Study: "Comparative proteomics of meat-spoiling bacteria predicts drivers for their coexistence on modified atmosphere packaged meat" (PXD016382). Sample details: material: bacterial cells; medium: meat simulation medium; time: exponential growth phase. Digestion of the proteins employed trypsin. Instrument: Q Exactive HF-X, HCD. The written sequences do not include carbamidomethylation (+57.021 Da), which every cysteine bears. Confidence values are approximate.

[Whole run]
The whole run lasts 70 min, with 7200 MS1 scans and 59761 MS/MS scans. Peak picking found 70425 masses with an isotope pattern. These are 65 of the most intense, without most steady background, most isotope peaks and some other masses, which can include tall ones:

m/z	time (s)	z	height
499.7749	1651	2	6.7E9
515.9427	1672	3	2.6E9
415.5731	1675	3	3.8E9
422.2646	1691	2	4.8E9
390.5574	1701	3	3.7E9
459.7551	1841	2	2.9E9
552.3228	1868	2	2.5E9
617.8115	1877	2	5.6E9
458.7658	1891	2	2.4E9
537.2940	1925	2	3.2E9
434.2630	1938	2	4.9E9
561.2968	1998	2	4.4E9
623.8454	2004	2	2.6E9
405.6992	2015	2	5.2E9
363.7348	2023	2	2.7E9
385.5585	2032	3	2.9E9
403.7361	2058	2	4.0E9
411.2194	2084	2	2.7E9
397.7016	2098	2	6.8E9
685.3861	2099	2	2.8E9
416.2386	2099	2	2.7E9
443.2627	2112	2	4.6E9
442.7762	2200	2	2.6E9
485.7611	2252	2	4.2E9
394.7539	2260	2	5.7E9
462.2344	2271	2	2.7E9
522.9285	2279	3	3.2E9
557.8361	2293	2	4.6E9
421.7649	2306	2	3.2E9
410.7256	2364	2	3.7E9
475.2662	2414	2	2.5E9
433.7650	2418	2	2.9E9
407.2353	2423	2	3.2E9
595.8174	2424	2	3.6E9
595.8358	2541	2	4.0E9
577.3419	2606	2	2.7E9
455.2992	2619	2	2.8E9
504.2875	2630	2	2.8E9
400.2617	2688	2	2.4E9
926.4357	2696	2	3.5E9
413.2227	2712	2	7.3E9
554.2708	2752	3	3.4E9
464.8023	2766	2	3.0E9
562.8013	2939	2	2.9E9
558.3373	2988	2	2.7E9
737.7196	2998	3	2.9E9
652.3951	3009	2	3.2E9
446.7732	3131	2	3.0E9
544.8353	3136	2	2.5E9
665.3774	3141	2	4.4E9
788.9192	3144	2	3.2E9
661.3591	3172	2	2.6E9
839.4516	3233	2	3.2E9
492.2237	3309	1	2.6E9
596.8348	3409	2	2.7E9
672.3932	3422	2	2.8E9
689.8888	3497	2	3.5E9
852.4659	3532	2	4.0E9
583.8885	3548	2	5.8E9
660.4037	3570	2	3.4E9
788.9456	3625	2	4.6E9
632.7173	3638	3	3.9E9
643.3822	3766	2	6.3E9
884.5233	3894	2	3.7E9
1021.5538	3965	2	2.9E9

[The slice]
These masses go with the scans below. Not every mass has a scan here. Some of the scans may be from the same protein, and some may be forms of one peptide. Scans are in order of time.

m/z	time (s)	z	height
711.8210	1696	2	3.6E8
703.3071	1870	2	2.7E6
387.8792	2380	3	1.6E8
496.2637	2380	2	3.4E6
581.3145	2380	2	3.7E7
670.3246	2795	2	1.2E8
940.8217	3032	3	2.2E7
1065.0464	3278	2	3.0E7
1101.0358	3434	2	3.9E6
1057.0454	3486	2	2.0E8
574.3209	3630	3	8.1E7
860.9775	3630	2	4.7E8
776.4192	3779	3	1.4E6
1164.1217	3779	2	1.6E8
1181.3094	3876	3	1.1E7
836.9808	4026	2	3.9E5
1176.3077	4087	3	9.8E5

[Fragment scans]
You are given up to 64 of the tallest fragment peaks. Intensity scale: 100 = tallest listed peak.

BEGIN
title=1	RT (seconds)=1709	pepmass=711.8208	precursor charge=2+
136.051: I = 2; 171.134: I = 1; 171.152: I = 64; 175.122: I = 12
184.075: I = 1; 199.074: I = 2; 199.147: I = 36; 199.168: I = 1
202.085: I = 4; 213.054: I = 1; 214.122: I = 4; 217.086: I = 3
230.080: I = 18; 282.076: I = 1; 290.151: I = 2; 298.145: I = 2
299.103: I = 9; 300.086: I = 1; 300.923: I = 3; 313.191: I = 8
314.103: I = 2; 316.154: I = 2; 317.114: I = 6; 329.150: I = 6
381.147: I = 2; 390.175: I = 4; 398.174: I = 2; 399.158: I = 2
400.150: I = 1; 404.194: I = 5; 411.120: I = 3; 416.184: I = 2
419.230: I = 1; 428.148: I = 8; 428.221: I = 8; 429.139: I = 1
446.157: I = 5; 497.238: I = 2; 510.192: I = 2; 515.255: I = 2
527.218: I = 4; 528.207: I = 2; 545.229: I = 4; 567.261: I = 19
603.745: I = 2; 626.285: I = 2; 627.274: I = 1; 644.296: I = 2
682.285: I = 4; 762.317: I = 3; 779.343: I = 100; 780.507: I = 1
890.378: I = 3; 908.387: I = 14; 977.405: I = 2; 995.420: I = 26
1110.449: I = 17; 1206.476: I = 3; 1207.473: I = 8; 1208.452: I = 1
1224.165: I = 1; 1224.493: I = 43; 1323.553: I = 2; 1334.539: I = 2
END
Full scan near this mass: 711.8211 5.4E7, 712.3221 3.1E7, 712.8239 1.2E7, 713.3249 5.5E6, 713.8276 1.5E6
Assignments: 175.12 [y_1 +R], 290.15 [y_2 +D], 404.19 [y_3 +N], 567.26 [y_4 +Y], 682.29 [y_5 +D], 779.34 [y_6 +P], 390.18 [y_6(2+)], 908.39 [y_7 +E], 995.42 [y_8 +S], 1110.45 [y_9 +D], 1224.49 [y_10 +N], 1323.55 [y_11 +V], 199.15 [b_2 +VV], 313.19 [b_3 +N], 428.22 [b_4 +D], 515.26 [b_5 +S], 644.30 [b_6 +E], 762.32 [y_6-NH3], 890.38 [y_7-H2O], 977.41 [y_8-H2O], 1206.48 [y_10-H2O], 1207.47 [y_10-NH3], 603.75 [y_10-H2O(2+)], 497.24 [b_5-H2O], 626.29 [b_6-H2O], 627.27 [b_6-NH3], 171.15 [a_2], 199.07 [internal SE-H2O], 202.09 [internal ND-CO], 214.12 [internal VN], 217.09 [internal SE], 230.08 [internal ND], 299.10 [internal NDS-H2O], 317.11 [internal NDS], 329.15 [internal VND], 416.18 [internal VNDS], 446.16 [internal NDSE]
Interpretation: VVNDSEPDYNDR (99%)
Protein: NADH-dependent alcohol dehydrogenase (CNY62_00410, A0A1D2LK50)

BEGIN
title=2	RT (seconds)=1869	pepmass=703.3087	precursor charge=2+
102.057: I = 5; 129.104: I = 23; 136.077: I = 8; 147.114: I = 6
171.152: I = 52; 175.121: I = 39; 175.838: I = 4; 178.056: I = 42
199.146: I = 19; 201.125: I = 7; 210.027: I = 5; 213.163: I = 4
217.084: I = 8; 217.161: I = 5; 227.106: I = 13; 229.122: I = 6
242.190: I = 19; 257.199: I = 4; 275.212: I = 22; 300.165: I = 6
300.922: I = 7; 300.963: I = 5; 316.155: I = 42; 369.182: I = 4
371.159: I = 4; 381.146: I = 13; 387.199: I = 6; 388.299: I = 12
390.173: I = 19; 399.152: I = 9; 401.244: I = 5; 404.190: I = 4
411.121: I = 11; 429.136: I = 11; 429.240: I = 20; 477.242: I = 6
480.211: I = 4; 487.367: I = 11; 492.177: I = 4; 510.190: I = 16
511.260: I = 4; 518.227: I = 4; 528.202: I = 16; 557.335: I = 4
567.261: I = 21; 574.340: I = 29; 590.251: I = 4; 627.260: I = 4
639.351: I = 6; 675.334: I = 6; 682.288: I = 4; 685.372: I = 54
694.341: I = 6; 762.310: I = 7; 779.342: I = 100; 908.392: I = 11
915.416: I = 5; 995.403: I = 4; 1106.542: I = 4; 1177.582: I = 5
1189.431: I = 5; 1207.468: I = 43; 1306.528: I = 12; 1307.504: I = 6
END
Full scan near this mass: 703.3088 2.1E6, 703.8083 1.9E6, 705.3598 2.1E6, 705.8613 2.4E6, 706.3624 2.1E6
Compared with scan 1, the neutral mass is about 17.02 Da lighter. Shared peaks include scan 1's y_1, y_3, y_4, y_5, y_6, y_6(2+), y_7 and y_8. Moved by the same mass: that scan's b_6 to 627.26, y_10 to 1207.47, y_11 to 1306.53.
Assignments: 175.12 [y_1 +R], 404.19 [y_3 +ND], 567.26 [y_4 +Y], 682.29 [y_5 +D], 779.34 [y_6 +P], 390.17 [y_6(2+)], 908.39 [y_7 +E], 995.40 [y_8 +S], 1207.47 [y_10 +N[Ammonia-loss]D], 1306.53 [y_11 +V], 199.15 [b_2 +VV], 627.26 [b_6], 762.31 [y_6-NH3], 1189.43 [y_10-H2O], 480.21 [b_5-H2O], 171.15 [a_2], 217.08 [internal SE], 227.11 [internal EP], 102.06 [immonium E], 136.08 [immonium Y]
Interpretation: VVN[Ammonia-loss]DSEPDYNDR (75%)
Protein: NADH-dependent alcohol dehydrogenase (CNY62_00410, A0A1D2LK50), if the peptide is right

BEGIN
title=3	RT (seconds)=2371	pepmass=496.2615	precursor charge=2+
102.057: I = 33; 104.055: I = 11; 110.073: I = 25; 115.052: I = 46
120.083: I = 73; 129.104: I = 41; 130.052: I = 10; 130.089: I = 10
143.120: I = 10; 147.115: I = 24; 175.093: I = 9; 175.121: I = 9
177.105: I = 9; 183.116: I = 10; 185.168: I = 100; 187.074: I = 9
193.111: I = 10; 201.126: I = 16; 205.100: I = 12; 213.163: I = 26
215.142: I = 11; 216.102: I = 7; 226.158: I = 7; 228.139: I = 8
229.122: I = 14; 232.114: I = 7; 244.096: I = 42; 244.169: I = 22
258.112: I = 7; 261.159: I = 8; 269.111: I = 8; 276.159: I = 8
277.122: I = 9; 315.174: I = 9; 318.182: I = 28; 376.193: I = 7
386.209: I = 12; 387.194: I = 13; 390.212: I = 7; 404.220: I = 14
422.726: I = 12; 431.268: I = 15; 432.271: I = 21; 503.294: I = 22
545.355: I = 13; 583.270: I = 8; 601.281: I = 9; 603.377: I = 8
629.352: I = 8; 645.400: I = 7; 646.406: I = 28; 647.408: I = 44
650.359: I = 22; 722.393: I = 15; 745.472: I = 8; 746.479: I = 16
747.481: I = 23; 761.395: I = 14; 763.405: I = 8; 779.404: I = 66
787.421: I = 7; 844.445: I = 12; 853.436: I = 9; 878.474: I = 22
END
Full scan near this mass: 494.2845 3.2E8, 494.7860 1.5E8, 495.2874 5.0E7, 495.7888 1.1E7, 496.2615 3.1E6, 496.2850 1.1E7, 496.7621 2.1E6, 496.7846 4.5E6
Assignments: 147.12 [y_1 +K], 244.17 [y_2 +P], 629.35 [y_5 +HTF], 315.17 [y_5(2+)], 787.42 [y_7 +SA], 844.45 [y_8 +G], 422.73 [y_8(2+)], 205.10 [b_2 +FG], 601.28 [b_6], 129.10 [y_1-H2O], 130.09 [y_1-NH3], 226.16 [y_2-H2O], 583.27 [b_6-H2O], 177.11 [a_2], 216.10 [internal GSA], 110.07 [immonium H], 120.08 [immonium F]
Interpretation: FGSAHTFPK (85%)
Protein: NADH-dependent alcohol dehydrogenase (CNY62_00410, A0A1D2LK50)

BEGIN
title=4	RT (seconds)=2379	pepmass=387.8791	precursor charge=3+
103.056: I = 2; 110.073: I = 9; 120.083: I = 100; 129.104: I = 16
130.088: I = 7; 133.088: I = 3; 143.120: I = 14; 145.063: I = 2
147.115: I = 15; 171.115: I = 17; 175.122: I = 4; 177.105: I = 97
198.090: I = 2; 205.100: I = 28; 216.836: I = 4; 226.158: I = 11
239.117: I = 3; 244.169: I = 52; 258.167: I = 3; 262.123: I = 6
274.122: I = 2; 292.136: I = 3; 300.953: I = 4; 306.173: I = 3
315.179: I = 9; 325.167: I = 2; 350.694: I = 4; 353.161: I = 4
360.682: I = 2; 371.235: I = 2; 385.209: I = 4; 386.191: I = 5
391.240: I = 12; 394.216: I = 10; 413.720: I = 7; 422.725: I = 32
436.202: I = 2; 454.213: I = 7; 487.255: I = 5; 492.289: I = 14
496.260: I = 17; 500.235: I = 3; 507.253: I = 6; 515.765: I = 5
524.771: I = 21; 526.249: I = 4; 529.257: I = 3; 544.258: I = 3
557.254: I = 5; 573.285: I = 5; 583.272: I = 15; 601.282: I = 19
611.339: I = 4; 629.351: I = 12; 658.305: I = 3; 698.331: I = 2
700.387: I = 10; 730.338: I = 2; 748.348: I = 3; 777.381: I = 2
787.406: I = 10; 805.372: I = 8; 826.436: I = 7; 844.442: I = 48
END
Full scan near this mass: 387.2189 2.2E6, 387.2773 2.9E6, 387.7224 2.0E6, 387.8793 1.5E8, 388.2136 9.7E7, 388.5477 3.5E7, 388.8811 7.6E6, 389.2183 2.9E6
Compared with scan 3, this peptide measures about 170.11 Da heavier. The two peak together, so the shorter may have broken off the longer in the ion source. Shared peaks include scan 3's y_1, y_2, y_5, y_5(2+), y_8 and y_8(2+).
Assignments: 147.12 [y_1 +K], 244.17 [y_2 +P], 391.24 [y_3 +F], 492.29 [y_4 +T], 629.35 [y_5 +H], 315.18 [y_5(2+)], 700.39 [y_6 +A], 350.69 [y_6(2+)], 394.22 [y_7(2+) +S], 844.44 [y_8 +G], 422.73 [y_8(2+)], 496.26 [y_9(2+) +F], 524.77 [y_10(2+) +G], 171.12 [b_2 +LG], 129.10 [y_1-H2O], 130.09 [y_1-NH3], 226.16 [y_2-H2O], 611.34 [y_5-H2O], 306.17 [y_5-H2O(2+)], 385.21 [y_7-H2O(2+)], 826.44 [y_8-H2O], 413.72 [y_8-H2O(2+)], 487.26 [y_9-H2O(2+)], 515.77 [y_10-H2O(2+)], 143.12 [a_2], 145.06 [internal GS], 177.11 [internal GF-CO], 205.10 [internal GF], 239.12 [internal HT], 262.12 [internal GFG], 274.12 [internal FGS-H2O], 292.14 [internal FGS], 353.16 [internal GSAH], 110.07 [immonium H], 120.08 [immonium F]
Interpretation: LGFGSAHTFPK (99%)
Protein: NADH-dependent alcohol dehydrogenase (CNY62_00410, A0A1D2LK50)

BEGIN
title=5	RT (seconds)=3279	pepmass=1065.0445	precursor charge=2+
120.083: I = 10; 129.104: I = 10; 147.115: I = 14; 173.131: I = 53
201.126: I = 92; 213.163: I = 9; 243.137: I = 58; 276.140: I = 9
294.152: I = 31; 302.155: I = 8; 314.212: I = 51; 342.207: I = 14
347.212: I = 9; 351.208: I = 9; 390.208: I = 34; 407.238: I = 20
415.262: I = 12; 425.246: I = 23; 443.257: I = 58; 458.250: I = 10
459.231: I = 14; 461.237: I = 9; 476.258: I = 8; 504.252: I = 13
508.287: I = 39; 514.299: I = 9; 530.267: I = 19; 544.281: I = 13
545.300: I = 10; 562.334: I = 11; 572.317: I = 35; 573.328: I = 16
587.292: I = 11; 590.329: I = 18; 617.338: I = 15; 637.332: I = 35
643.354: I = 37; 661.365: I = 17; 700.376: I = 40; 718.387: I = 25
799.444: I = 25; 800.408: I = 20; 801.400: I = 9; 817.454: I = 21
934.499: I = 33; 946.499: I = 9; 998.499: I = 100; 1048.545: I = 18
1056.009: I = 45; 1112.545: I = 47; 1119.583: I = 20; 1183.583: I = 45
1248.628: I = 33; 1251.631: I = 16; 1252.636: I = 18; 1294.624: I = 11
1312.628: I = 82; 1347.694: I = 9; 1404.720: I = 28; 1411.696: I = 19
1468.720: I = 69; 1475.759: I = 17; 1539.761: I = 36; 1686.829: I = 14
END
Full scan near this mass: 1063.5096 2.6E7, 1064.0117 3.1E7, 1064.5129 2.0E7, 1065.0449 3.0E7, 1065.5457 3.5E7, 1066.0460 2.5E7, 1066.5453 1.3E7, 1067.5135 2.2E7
Assignments: 147.12 [y_1 +K], 294.15 [y_2 +M[Oxidation]], 407.24 [y_3 +L], 508.29 [y_4 +T], 637.33 [y_5 +E], 998.50 [y_8 +PTY], 1112.55 [y_9 +N], 1183.58 [y_10 +A], 1312.63 [y_11 +E], 1411.70 [y_12 +V], 1468.72 [y_13 +G], 1539.76 [y_14 +A], 1686.83 [y_15 +F], 201.13 [b_2 +TV], 314.21 [b_3 +L], 443.26 [b_4 +E], 590.33 [b_5 +F], 661.37 [b_6 +A], 718.39 [b_7 +G], 817.45 [b_8 +V], 946.50 [b_9 +E], 129.10 [y_1-H2O], 276.14 [y_2-H2O], 390.21 [y_3-NH3], 573.33 [y_5-CH4SO], 934.50 [y_8-CH4SO], 1048.55 [y_9-CH4SO], 1119.58 [y_10-CH4SO], 1248.63 [y_11-CH4SO], 1294.62 [y_11-H2O], 1347.69 [y_12-CH4SO], 1404.72 [y_13-CH4SO], 1475.76 [y_14-CH4SO], 425.25 [b_4-H2O], 572.32 [b_5-H2O], 643.35 [b_6-H2O], 700.38 [b_7-H2O], 799.44 [b_8-H2O], 173.13 [a_2], 415.26 [a_4], 562.33 [a_5], 213.16 [internal VL], 243.14 [internal LE], 342.21 [internal VLE], 120.08 [immonium F]
Interpretation: TVLEFAGVEANPTYETLM[Oxidation]K (99%)
Protein: NADH-dependent alcohol dehydrogenase (CNY62_00410, A0A1D2LK50)

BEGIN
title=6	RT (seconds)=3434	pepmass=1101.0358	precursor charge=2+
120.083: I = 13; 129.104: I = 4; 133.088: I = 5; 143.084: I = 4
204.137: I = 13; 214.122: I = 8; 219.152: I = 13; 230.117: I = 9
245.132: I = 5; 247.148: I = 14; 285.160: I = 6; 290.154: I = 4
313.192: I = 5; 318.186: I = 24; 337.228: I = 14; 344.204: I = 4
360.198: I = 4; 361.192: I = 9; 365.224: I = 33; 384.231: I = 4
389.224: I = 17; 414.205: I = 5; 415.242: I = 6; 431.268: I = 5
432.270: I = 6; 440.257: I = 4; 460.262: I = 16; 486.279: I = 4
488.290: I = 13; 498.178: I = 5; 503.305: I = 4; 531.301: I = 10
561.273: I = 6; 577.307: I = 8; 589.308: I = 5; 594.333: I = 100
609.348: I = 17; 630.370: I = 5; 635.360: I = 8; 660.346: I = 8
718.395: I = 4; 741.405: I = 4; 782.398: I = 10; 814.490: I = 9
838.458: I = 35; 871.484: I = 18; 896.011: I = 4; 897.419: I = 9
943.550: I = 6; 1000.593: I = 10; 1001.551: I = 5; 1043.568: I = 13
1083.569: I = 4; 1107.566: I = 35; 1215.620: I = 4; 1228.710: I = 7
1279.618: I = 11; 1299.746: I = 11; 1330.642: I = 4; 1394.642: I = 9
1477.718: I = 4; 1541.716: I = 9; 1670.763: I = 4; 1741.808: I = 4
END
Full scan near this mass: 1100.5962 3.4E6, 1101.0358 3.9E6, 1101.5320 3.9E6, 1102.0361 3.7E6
Assignments: 204.14 [y_2 +GK], 431.27 [y_5 +GGI], 488.29 [y_6 +G], 635.36 [y_7 +F], 782.40 [y_8 +M[Oxidation]], 897.42 [y_9 +D], 1107.57 [y_11 +PI], 1279.62 [y_13 +GD], 1394.64 [y_14 +D], 1541.72 [y_15 +F], 1670.76 [y_16 +E], 1741.81 [y_17 +A], 247.15 [b_2 +FV], 318.19 [b_3 +A], 389.22 [b_4 +A], 460.26 [b_5 +A], 531.30 [b_6 +A], 660.35 [b_7 +E], 129.10 [y_1-H2O], 718.40 [y_8-CH4SO], 1043.57 [y_11-CH4SO], 1215.62 [y_13-CH4SO], 1330.64 [y_14-CH4SO], 1477.72 [y_15-CH4SO], 219.15 [a_2], 432.27 [a_5], 503.31 [a_6], 214.12 [internal AAA], 285.16 [internal AAAA], 313.19 [internal VAAA], 120.08 [immonium F]
Interpretation: FVAAAAEFDGDPIDM[Oxidation]FGGGIGK (99%)
Protein: NADH-dependent alcohol dehydrogenase (CNY62_00410, A0A1D2LK50)

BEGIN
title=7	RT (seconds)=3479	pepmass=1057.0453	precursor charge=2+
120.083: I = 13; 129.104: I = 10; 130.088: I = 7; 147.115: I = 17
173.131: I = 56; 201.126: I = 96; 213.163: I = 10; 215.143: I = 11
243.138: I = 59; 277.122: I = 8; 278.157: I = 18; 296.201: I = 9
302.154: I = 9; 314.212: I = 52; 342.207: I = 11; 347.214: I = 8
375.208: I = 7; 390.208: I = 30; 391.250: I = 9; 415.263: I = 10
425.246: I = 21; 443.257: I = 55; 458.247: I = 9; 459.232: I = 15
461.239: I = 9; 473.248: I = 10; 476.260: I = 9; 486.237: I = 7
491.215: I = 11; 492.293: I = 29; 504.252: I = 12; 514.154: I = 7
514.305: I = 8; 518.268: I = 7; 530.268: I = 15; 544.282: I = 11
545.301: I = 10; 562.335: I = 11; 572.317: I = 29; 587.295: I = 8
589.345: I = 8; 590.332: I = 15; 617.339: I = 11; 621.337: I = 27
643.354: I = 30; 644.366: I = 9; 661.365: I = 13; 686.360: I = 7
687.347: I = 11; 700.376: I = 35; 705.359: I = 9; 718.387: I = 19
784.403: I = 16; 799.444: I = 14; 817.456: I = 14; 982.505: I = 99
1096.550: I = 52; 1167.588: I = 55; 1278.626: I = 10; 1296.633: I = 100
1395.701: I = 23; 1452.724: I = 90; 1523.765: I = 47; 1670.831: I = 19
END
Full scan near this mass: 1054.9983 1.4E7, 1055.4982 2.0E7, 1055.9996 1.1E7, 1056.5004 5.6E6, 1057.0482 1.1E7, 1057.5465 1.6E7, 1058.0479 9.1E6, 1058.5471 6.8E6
Against scan 5, this peptide measures about 16.00 Da lighter. Shared peaks include scan 5's b_2, b_3, b_4, b_5, b_6, b_7, b_8 and y_1. Shifted by that mass: that scan's y_2 to 278.16, y_4 to 492.29, y_5 to 621.34, y_8 to 982.51, y_9 to 1096.55.
Assignments: 147.12 [y_1 +K], 278.16 [y_2 +M], 492.29 [y_4 +TL], 621.34 [y_5 +E], 784.40 [y_6 +Y], 982.51 [y_8 +PT], 1096.55 [y_9 +N], 1167.59 [y_10 +A], 1296.63 [y_11 +E], 1395.70 [y_12 +V], 1452.72 [y_13 +G], 1523.77 [y_14 +A], 1670.83 [y_15 +F], 201.13 [b_2 +TV], 314.21 [b_3 +L], 443.26 [b_4 +E], 590.33 [b_5 +F], 661.37 [b_6 +A], 718.39 [b_7 +G], 817.46 [b_8 +V], 129.10 [y_1-H2O], 130.09 [y_1-NH3], 1278.63 [y_11-H2O], 296.20 [b_3-H2O], 425.25 [b_4-H2O], 572.32 [b_5-H2O], 643.35 [b_6-H2O], 700.38 [b_7-H2O], 799.44 [b_8-H2O], 173.13 [a_2], 415.26 [a_4], 562.34 [a_5], 213.16 [internal VL], 215.14 [internal TL], 243.14 [internal LE], 277.12 [internal EF], 342.21 [internal VLE], 375.21 [internal FAGV], 390.21 [internal LEF], 705.36 [internal PTYETL], 120.08 [immonium F]
Interpretation: TVLEFAGVEANPTYETLMK (99%)
Protein: NADH-dependent alcohol dehydrogenase (CNY62_00410, A0A1D2LK50)

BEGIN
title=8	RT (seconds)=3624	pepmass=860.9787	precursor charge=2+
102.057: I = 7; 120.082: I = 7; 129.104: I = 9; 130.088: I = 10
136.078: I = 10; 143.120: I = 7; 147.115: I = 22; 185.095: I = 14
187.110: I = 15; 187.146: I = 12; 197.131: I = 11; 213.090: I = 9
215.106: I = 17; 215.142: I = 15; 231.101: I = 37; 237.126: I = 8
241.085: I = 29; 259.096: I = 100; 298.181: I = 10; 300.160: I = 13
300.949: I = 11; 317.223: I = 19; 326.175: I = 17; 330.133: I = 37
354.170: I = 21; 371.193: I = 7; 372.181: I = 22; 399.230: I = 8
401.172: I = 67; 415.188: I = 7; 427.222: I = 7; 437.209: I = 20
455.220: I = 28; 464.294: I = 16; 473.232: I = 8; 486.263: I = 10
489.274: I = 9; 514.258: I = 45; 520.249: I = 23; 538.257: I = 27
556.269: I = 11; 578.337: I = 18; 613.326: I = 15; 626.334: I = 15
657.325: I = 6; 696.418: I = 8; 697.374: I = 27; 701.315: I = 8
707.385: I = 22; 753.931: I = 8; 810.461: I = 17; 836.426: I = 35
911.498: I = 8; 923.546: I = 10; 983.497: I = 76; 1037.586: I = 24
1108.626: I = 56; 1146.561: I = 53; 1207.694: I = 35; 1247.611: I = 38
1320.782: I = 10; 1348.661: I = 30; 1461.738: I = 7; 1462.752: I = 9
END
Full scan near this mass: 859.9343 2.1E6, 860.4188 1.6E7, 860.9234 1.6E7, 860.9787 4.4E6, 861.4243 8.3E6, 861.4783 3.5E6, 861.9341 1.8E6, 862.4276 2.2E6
Assignments: 147.12 [y_1 +K], 489.27 [y_4 +DQV], 626.33 [y_5 +H], 697.37 [y_6 +A], 810.46 [y_7 +I], 923.55 [y_8 +L], 1037.59 [y_9 +N], 1108.63 [y_10 +A], 1207.69 [y_11 +V], 1320.78 [y_12 +L], 696.42 [y_13(2+) +A], 753.93 [y_14(2+) +D], 215.11 [b_2 +DV], 330.13 [b_3 +D], 401.17 [b_4 +A], 514.26 [b_5 +L], 613.33 [b_6 +V], 911.50 [b_9 +ANL], 129.10 [y_1-H2O], 130.09 [y_1-NH3], 187.11 [a_2], 486.26 [a_5], 300.16 [internal DAL], 399.23 [internal VDAL]
Interpretation: DVDALVANLIAHDQVK (99%)
Protein: NADH-dependent alcohol dehydrogenase (CNY62_00410, A0A1D2LK50)
Probably mixed in: EELTTYFEENFGLK/2 at m/z 860.42, with 259.10 [b_2], 317.22 [y_3], 372.18 [b_3], 464.29 [y_4], 473.23 [b_4], 578.34 [y_5], 707.39 [y_6], 836.43 [y_7], 983.50 [y_8], 1146.56 [y_9], 1247.61 [y_10], 1348.66 [y_11], 1461.74 [y_12]

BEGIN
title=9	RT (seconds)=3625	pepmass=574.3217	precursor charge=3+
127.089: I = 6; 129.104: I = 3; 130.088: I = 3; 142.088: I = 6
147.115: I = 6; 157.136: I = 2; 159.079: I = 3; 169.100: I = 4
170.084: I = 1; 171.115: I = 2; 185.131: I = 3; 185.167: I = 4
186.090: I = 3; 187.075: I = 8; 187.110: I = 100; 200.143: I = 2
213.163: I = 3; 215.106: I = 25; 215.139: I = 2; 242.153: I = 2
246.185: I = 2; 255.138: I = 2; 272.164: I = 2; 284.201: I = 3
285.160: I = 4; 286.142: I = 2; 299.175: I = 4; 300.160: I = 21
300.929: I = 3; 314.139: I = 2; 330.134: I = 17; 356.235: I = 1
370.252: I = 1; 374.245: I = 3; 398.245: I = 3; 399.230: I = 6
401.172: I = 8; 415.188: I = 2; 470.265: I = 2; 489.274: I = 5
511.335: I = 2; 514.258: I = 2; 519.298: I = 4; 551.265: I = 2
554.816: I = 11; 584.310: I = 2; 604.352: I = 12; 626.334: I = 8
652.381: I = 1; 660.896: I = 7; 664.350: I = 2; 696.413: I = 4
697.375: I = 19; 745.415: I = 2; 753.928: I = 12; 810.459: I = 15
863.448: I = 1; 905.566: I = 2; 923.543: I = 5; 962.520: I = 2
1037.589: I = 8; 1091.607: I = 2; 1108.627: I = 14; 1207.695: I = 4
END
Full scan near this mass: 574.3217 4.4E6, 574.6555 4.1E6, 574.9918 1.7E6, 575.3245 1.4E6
Same neutral mass as scan 8, at another charge and at about the same time. Recurring here: scan 8's y_6, y_7, y_8, y_9, y_10, y_11, y_13(2+) and y_14(2+).
Assignments: 147.12 [y_1 +K], 246.19 [y_2 +V], 374.25 [y_3 +Q], 489.27 [y_4 +D], 626.33 [y_5 +H], 697.38 [y_6 +A], 810.46 [y_7 +I], 923.54 [y_8 +L], 1037.59 [y_9 +N], 519.30 [y_9(2+)], 1108.63 [y_10 +A], 554.82 [y_10(2+)], 1207.70 [y_11 +V], 604.35 [y_11(2+)], 660.90 [y_12(2+) +L], 696.41 [y_13(2+) +A], 753.93 [y_14(2+) +D], 215.11 [b_2 +DV], 330.13 [b_3 +D], 401.17 [b_4 +A], 514.26 [b_5 +L], 129.10 [y_1-H2O], 130.09 [y_1-NH3], 356.24 [y_3-H2O], 1091.61 [y_10-NH3], 652.38 [y_12-NH3(2+)], 745.42 [y_14-NH3(2+)], 187.11 [a_2], 157.14 [internal AL-CO], 159.08 [internal DA-CO], 171.12 [internal VA], 185.13 [internal AL], 185.17 [internal LV-CO], 186.09 [internal AN], 187.08 [internal DA], 213.16 [internal LV], 284.20 [internal ALV], 285.16 [internal VAN], 286.14 [internal VDA], 299.18 [internal ANL], 300.16 [internal DAL], 398.25 [internal LVAN], 399.23 [internal VDAL]
Interpretation: DVDALVANLIAHDQVK (99%)
Protein: NADH-dependent alcohol dehydrogenase (CNY62_00410, A0A1D2LK50)

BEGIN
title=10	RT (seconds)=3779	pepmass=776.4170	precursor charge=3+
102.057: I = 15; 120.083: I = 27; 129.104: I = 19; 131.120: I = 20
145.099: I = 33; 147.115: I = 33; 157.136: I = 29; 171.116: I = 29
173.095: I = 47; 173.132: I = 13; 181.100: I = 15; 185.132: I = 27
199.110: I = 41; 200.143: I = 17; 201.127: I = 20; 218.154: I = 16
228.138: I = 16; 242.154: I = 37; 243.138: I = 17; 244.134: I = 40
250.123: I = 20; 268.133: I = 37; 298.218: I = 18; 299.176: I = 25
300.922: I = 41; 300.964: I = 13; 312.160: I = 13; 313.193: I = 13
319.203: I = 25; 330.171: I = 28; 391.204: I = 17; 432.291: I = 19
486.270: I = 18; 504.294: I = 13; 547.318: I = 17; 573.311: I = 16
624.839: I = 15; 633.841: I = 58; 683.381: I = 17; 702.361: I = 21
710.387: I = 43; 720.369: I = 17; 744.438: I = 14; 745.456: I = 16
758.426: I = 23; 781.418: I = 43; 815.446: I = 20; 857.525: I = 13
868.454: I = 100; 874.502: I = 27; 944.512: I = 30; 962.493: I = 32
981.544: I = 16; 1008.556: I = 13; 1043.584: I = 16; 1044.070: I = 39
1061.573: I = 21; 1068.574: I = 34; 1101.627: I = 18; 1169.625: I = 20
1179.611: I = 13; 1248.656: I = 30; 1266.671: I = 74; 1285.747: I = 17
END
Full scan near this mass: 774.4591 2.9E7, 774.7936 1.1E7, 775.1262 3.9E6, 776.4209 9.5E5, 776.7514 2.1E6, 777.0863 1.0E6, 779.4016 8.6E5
Assignments: 147.12 [y_1 +K], 218.15 [y_2 +A], 319.20 [y_3 +T], 432.29 [y_4 +L], 547.32 [y_5 +D], 710.39 [y_6 +Y], 781.42 [y_7 +A], 868.45 [y_8 +S], 981.54 [y_9 +L], 1068.57 [y_10 +S], 1169.63 [y_11 +T], 1266.67 [y_12 +P], 633.84 [y_12(2+)], 683.38 [y_13(2+) +V], 173.10 [b_2 +TA], 244.13 [b_3 +A], 391.20 [b_4 +F], 504.29 [b_5 +L], 720.37 [b_7 +ES], 962.49 [b_9 +LE], 1061.57 [b_10 +V], 129.10 [y_1-H2O], 200.14 [y_2-H2O], 201.13 [y_2-NH3], 1248.66 [y_12-H2O], 624.84 [y_12-H2O(2+)], 702.36 [b_7-H2O], 815.45 [b_8-H2O], 145.10 [a_2], 171.12 [internal PT-CO], 181.10 [internal PT-H2O], 199.11 [internal PT], 243.14 [internal LE], 312.16 [internal LES-H2O], 330.17 [internal LES], 102.06 [immonium E], 120.08 [immonium F]
Interpretation: TAAFLESLEVPTSLSAYDLTAK (99%)
Protein: NADH-dependent alcohol dehydrogenase (CNY62_00410, A0A1D2LK50)

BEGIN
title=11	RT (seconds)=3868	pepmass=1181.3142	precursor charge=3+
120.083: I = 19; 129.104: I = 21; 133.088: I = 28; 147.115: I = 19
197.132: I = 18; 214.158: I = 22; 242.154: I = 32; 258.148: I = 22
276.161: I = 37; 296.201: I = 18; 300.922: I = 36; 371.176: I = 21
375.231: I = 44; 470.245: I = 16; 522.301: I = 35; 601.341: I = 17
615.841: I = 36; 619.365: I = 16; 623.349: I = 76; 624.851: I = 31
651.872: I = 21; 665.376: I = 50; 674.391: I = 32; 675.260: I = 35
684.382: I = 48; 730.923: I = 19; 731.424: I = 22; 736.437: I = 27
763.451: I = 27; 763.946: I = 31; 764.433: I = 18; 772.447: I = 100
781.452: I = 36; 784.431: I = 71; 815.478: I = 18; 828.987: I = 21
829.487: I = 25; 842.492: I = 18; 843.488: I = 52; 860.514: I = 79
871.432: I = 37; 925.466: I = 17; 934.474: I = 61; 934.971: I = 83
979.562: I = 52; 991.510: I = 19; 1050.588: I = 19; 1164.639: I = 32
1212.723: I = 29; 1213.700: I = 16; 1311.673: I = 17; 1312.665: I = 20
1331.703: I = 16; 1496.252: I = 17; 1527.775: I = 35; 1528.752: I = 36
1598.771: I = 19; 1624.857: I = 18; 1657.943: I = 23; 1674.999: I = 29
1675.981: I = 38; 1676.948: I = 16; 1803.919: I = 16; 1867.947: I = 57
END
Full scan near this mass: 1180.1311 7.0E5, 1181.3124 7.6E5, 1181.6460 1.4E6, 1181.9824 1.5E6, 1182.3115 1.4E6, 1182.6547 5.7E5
Assignments: 147.12 [y_1 +K], 276.16 [y_2 +E], 375.23 [y_3 +V], 522.30 [y_4 +F], 623.35 [y_5 +T], 736.44 [y_6 +I], 979.56 [y_9 +GSV], 1050.59 [y_10 +A], 1164.64 [y_11 +N], 1311.67 [y_12 +M[Oxidation]], 1527.78 [y_14 +SE], 1867.95 [y_18], 934.47 [y_18(2+)], 242.15 [b_2 +QL], 860.51 [b_8], 624.85 [b_12(2+)], 674.39 [b_13(2+) +V], 730.92 [b_14(2+) +L], 781.45 [b_15(2+) +T], 1675.00 [b_16 +L], 129.10 [y_1-H2O], 258.15 [y_2-H2O], 925.47 [y_18-H2O(2+)], 842.49 [b_8-H2O], 843.49 [b_8-NH3], 615.84 [b_12-H2O(2+)], 665.38 [b_13-H2O(2+)], 772.45 [b_15-H2O(2+)], 1657.94 [b_16-NH3], 828.99 [b_16-H2O(2+)], 829.49 [b_16-NH3(2+)], 214.16 [a_2], 601.34 [internal PFGSVL], 619.37 [internal PIHSAL], 120.08 [immonium F], 731.42 [b_14(2+) iso1], 934.97 [y_18(2+) iso1]
Interpretation: QLPIHSALPFGSVLTLPATASEM[Oxidation]NAGSVITFVEK (90%)
Protein: NADH-dependent alcohol dehydrogenase (CNY62_00410, A0A1D2LK50)

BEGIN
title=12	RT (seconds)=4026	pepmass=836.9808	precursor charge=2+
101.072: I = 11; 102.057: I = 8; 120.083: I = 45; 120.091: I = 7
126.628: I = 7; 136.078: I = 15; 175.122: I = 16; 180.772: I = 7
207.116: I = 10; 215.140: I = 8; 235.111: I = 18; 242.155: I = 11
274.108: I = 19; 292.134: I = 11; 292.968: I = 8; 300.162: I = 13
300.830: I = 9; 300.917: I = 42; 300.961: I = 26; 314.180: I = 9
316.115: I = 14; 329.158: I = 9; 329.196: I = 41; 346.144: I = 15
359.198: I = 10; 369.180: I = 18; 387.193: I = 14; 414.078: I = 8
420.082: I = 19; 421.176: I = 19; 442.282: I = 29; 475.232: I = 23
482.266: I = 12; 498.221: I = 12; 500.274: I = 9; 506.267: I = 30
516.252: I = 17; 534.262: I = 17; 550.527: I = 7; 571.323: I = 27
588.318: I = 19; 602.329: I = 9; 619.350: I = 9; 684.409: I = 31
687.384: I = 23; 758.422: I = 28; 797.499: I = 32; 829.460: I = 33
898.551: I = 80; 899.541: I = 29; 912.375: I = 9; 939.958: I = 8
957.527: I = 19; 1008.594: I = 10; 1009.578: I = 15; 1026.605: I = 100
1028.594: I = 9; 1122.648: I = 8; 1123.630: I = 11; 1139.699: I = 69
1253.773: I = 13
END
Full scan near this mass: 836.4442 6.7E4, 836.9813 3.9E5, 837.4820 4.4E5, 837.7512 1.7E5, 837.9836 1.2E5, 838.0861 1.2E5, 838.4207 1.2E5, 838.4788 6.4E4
Assignments: 175.12 [y_1 +R], 329.20 [y_3 +GP], 442.28 [y_4 +I], 571.32 [y_5 +E], 684.41 [y_6 +I], 797.50 [y_7 +L], 898.55 [y_8 +T], 1026.61 [y_9 +Q], 1139.70 [y_10 +L], 235.11 [b_2 +FS], 421.18 [b_4 +EG], 534.26 [b_5 +L], 1008.59 [y_9-H2O], 1009.58 [y_9-NH3], 1122.65 [y_10-NH3], 346.14 [b_3-H2O], 516.25 [b_5-H2O], 207.12 [a_2], 506.27 [a_5], 215.14 [internal TL], 274.11 [internal SEG], 387.19 [internal SEGL], 101.07 [immonium Q], 102.06 [immonium E], 120.08 [immonium F]
Interpretation: FSEGLLQTLIEIGPR (99%)
Protein: NADH-dependent alcohol dehydrogenase (CNY62_00410, A0A1D2LK50)

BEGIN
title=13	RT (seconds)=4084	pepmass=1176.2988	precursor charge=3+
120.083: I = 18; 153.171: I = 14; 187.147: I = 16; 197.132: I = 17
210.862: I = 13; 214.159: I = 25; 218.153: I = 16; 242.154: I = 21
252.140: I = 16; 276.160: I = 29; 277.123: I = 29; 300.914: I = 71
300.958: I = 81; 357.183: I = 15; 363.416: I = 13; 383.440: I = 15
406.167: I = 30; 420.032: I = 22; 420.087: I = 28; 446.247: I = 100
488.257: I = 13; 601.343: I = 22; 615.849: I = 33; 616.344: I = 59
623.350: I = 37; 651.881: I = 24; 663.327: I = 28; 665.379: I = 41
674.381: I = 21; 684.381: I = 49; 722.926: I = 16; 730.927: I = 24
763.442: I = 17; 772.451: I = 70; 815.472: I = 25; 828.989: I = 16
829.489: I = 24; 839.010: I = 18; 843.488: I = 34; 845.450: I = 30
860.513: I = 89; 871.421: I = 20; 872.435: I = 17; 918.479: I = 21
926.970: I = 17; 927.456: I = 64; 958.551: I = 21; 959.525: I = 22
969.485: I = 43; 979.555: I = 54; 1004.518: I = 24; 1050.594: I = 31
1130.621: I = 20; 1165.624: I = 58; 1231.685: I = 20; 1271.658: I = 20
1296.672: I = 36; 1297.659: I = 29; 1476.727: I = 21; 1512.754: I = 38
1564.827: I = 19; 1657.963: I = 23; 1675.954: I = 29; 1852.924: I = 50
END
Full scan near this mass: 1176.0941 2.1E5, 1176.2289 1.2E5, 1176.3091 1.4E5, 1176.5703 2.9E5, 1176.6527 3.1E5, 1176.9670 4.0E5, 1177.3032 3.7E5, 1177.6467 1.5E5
Against scan 11, the neutral mass is about 15.05 Da lighter. The peaks in common include that scan's b_2, b_8, b_13(2+), b_14(2+), y_2, y_5, y_9 and y_10. Shifted by that mass, divided by the ion's charge: scan 11's y_14 to 1512.75, y_18 to 1852.92, y_18(2+) to 926.97.
Assignments: 276.16 [y_2 +EK], 623.35 [y_5 +TFV], 979.56 [y_9], 1050.59 [y_10 +A], 1165.62 [y_11 +N[Deamidated]], 1296.67 [y_12 +M], 1512.75 [y_14 +SE], 1852.92 [y_18], 926.97 [y_18(2+)], 242.15 [b_2 +QL], 860.51 [b_8], 674.38 [b_13(2+)], 730.93 [b_14(2+) +L], 843.49 [b_8-NH3], 615.85 [b_12-H2O(2+)], 616.34 [b_12-NH3(2+)], 665.38 [b_13-H2O(2+)], 772.45 [b_15-H2O(2+)], 1657.96 [b_16-NH3], 828.99 [b_16-H2O(2+)], 829.49 [b_16-NH3(2+)], 214.16 [a_2], 488.26 [internal PFGSV], 601.34 [internal PFGSVL], 120.08 [immonium F]
Interpretation: QLPIHSALPFGSVLTLPATASEMN[Deamidated]AGSVITFVEK (90%)
Protein: NADH-dependent alcohol dehydrogenase (CNY62_00410, A0A1D2LK50)

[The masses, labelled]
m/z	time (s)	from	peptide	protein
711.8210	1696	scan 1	VVNDSEPDYNDR	NADH-dependent alcohol dehydrogenase (A0A1D2LK50)
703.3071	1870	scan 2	VVN[Ammonia-loss]DSEPDYNDR (uncertain)	NADH-dependent alcohol dehydrogenase (A0A1D2LK50), if the peptide is right
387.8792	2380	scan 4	LGFGSAHTFPK	NADH-dependent alcohol dehydrogenase (A0A1D2LK50)
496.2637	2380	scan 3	FGSAHTFPK	NADH-dependent alcohol dehydrogenase (A0A1D2LK50)
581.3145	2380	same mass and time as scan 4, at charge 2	LGFGSAHTFPK	NADH-dependent alcohol dehydrogenase (A0A1D2LK50)
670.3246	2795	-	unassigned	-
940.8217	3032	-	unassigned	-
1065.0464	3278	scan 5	TVLEFAGVEANPTYETLM[Oxidation]K	NADH-dependent alcohol dehydrogenase (A0A1D2LK50)
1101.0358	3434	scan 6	FVAAAAEFDGDPIDM[Oxidation]FGGGIGK	NADH-dependent alcohol dehydrogenase (A0A1D2LK50)
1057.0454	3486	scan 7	TVLEFAGVEANPTYETLMK	NADH-dependent alcohol dehydrogenase (A0A1D2LK50)
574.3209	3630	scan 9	DVDALVANLIAHDQVK	NADH-dependent alcohol dehydrogenase (A0A1D2LK50)
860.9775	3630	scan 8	DVDALVANLIAHDQVK	NADH-dependent alcohol dehydrogenase (A0A1D2LK50)
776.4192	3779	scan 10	TAAFLESLEVPTSLSAYDLTAK	NADH-dependent alcohol dehydrogenase (A0A1D2LK50)
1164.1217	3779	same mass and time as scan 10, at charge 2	TAAFLESLEVPTSLSAYDLTAK	NADH-dependent alcohol dehydrogenase (A0A1D2LK50)
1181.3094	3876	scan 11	QLPIHSALPFGSVLTLPATASEM[Oxidation]NAGSVITFVEK	NADH-dependent alcohol dehydrogenase (A0A1D2LK50)
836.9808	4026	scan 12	FSEGLLQTLIEIGPR	NADH-dependent alcohol dehydrogenase (A0A1D2LK50)
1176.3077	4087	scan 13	QLPIHSALPFGSVLTLPATASEMN[Deamidated]AGSVITFVEK	NADH-dependent alcohol dehydrogenase (A0A1D2LK50)

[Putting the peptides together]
- Scans 1, 3, 4, 5, 6, 7, 8, 9, 10, 11, 12 and 13: 9 peptides of NADH-dependent alcohol dehydrogenase (CNY62_00410, A0A1D2LK50). These scans cover residues 59-77, 104-159, 163-173, 218-244 and 333-370 of its 390 residues. Scan 2 may belong here too.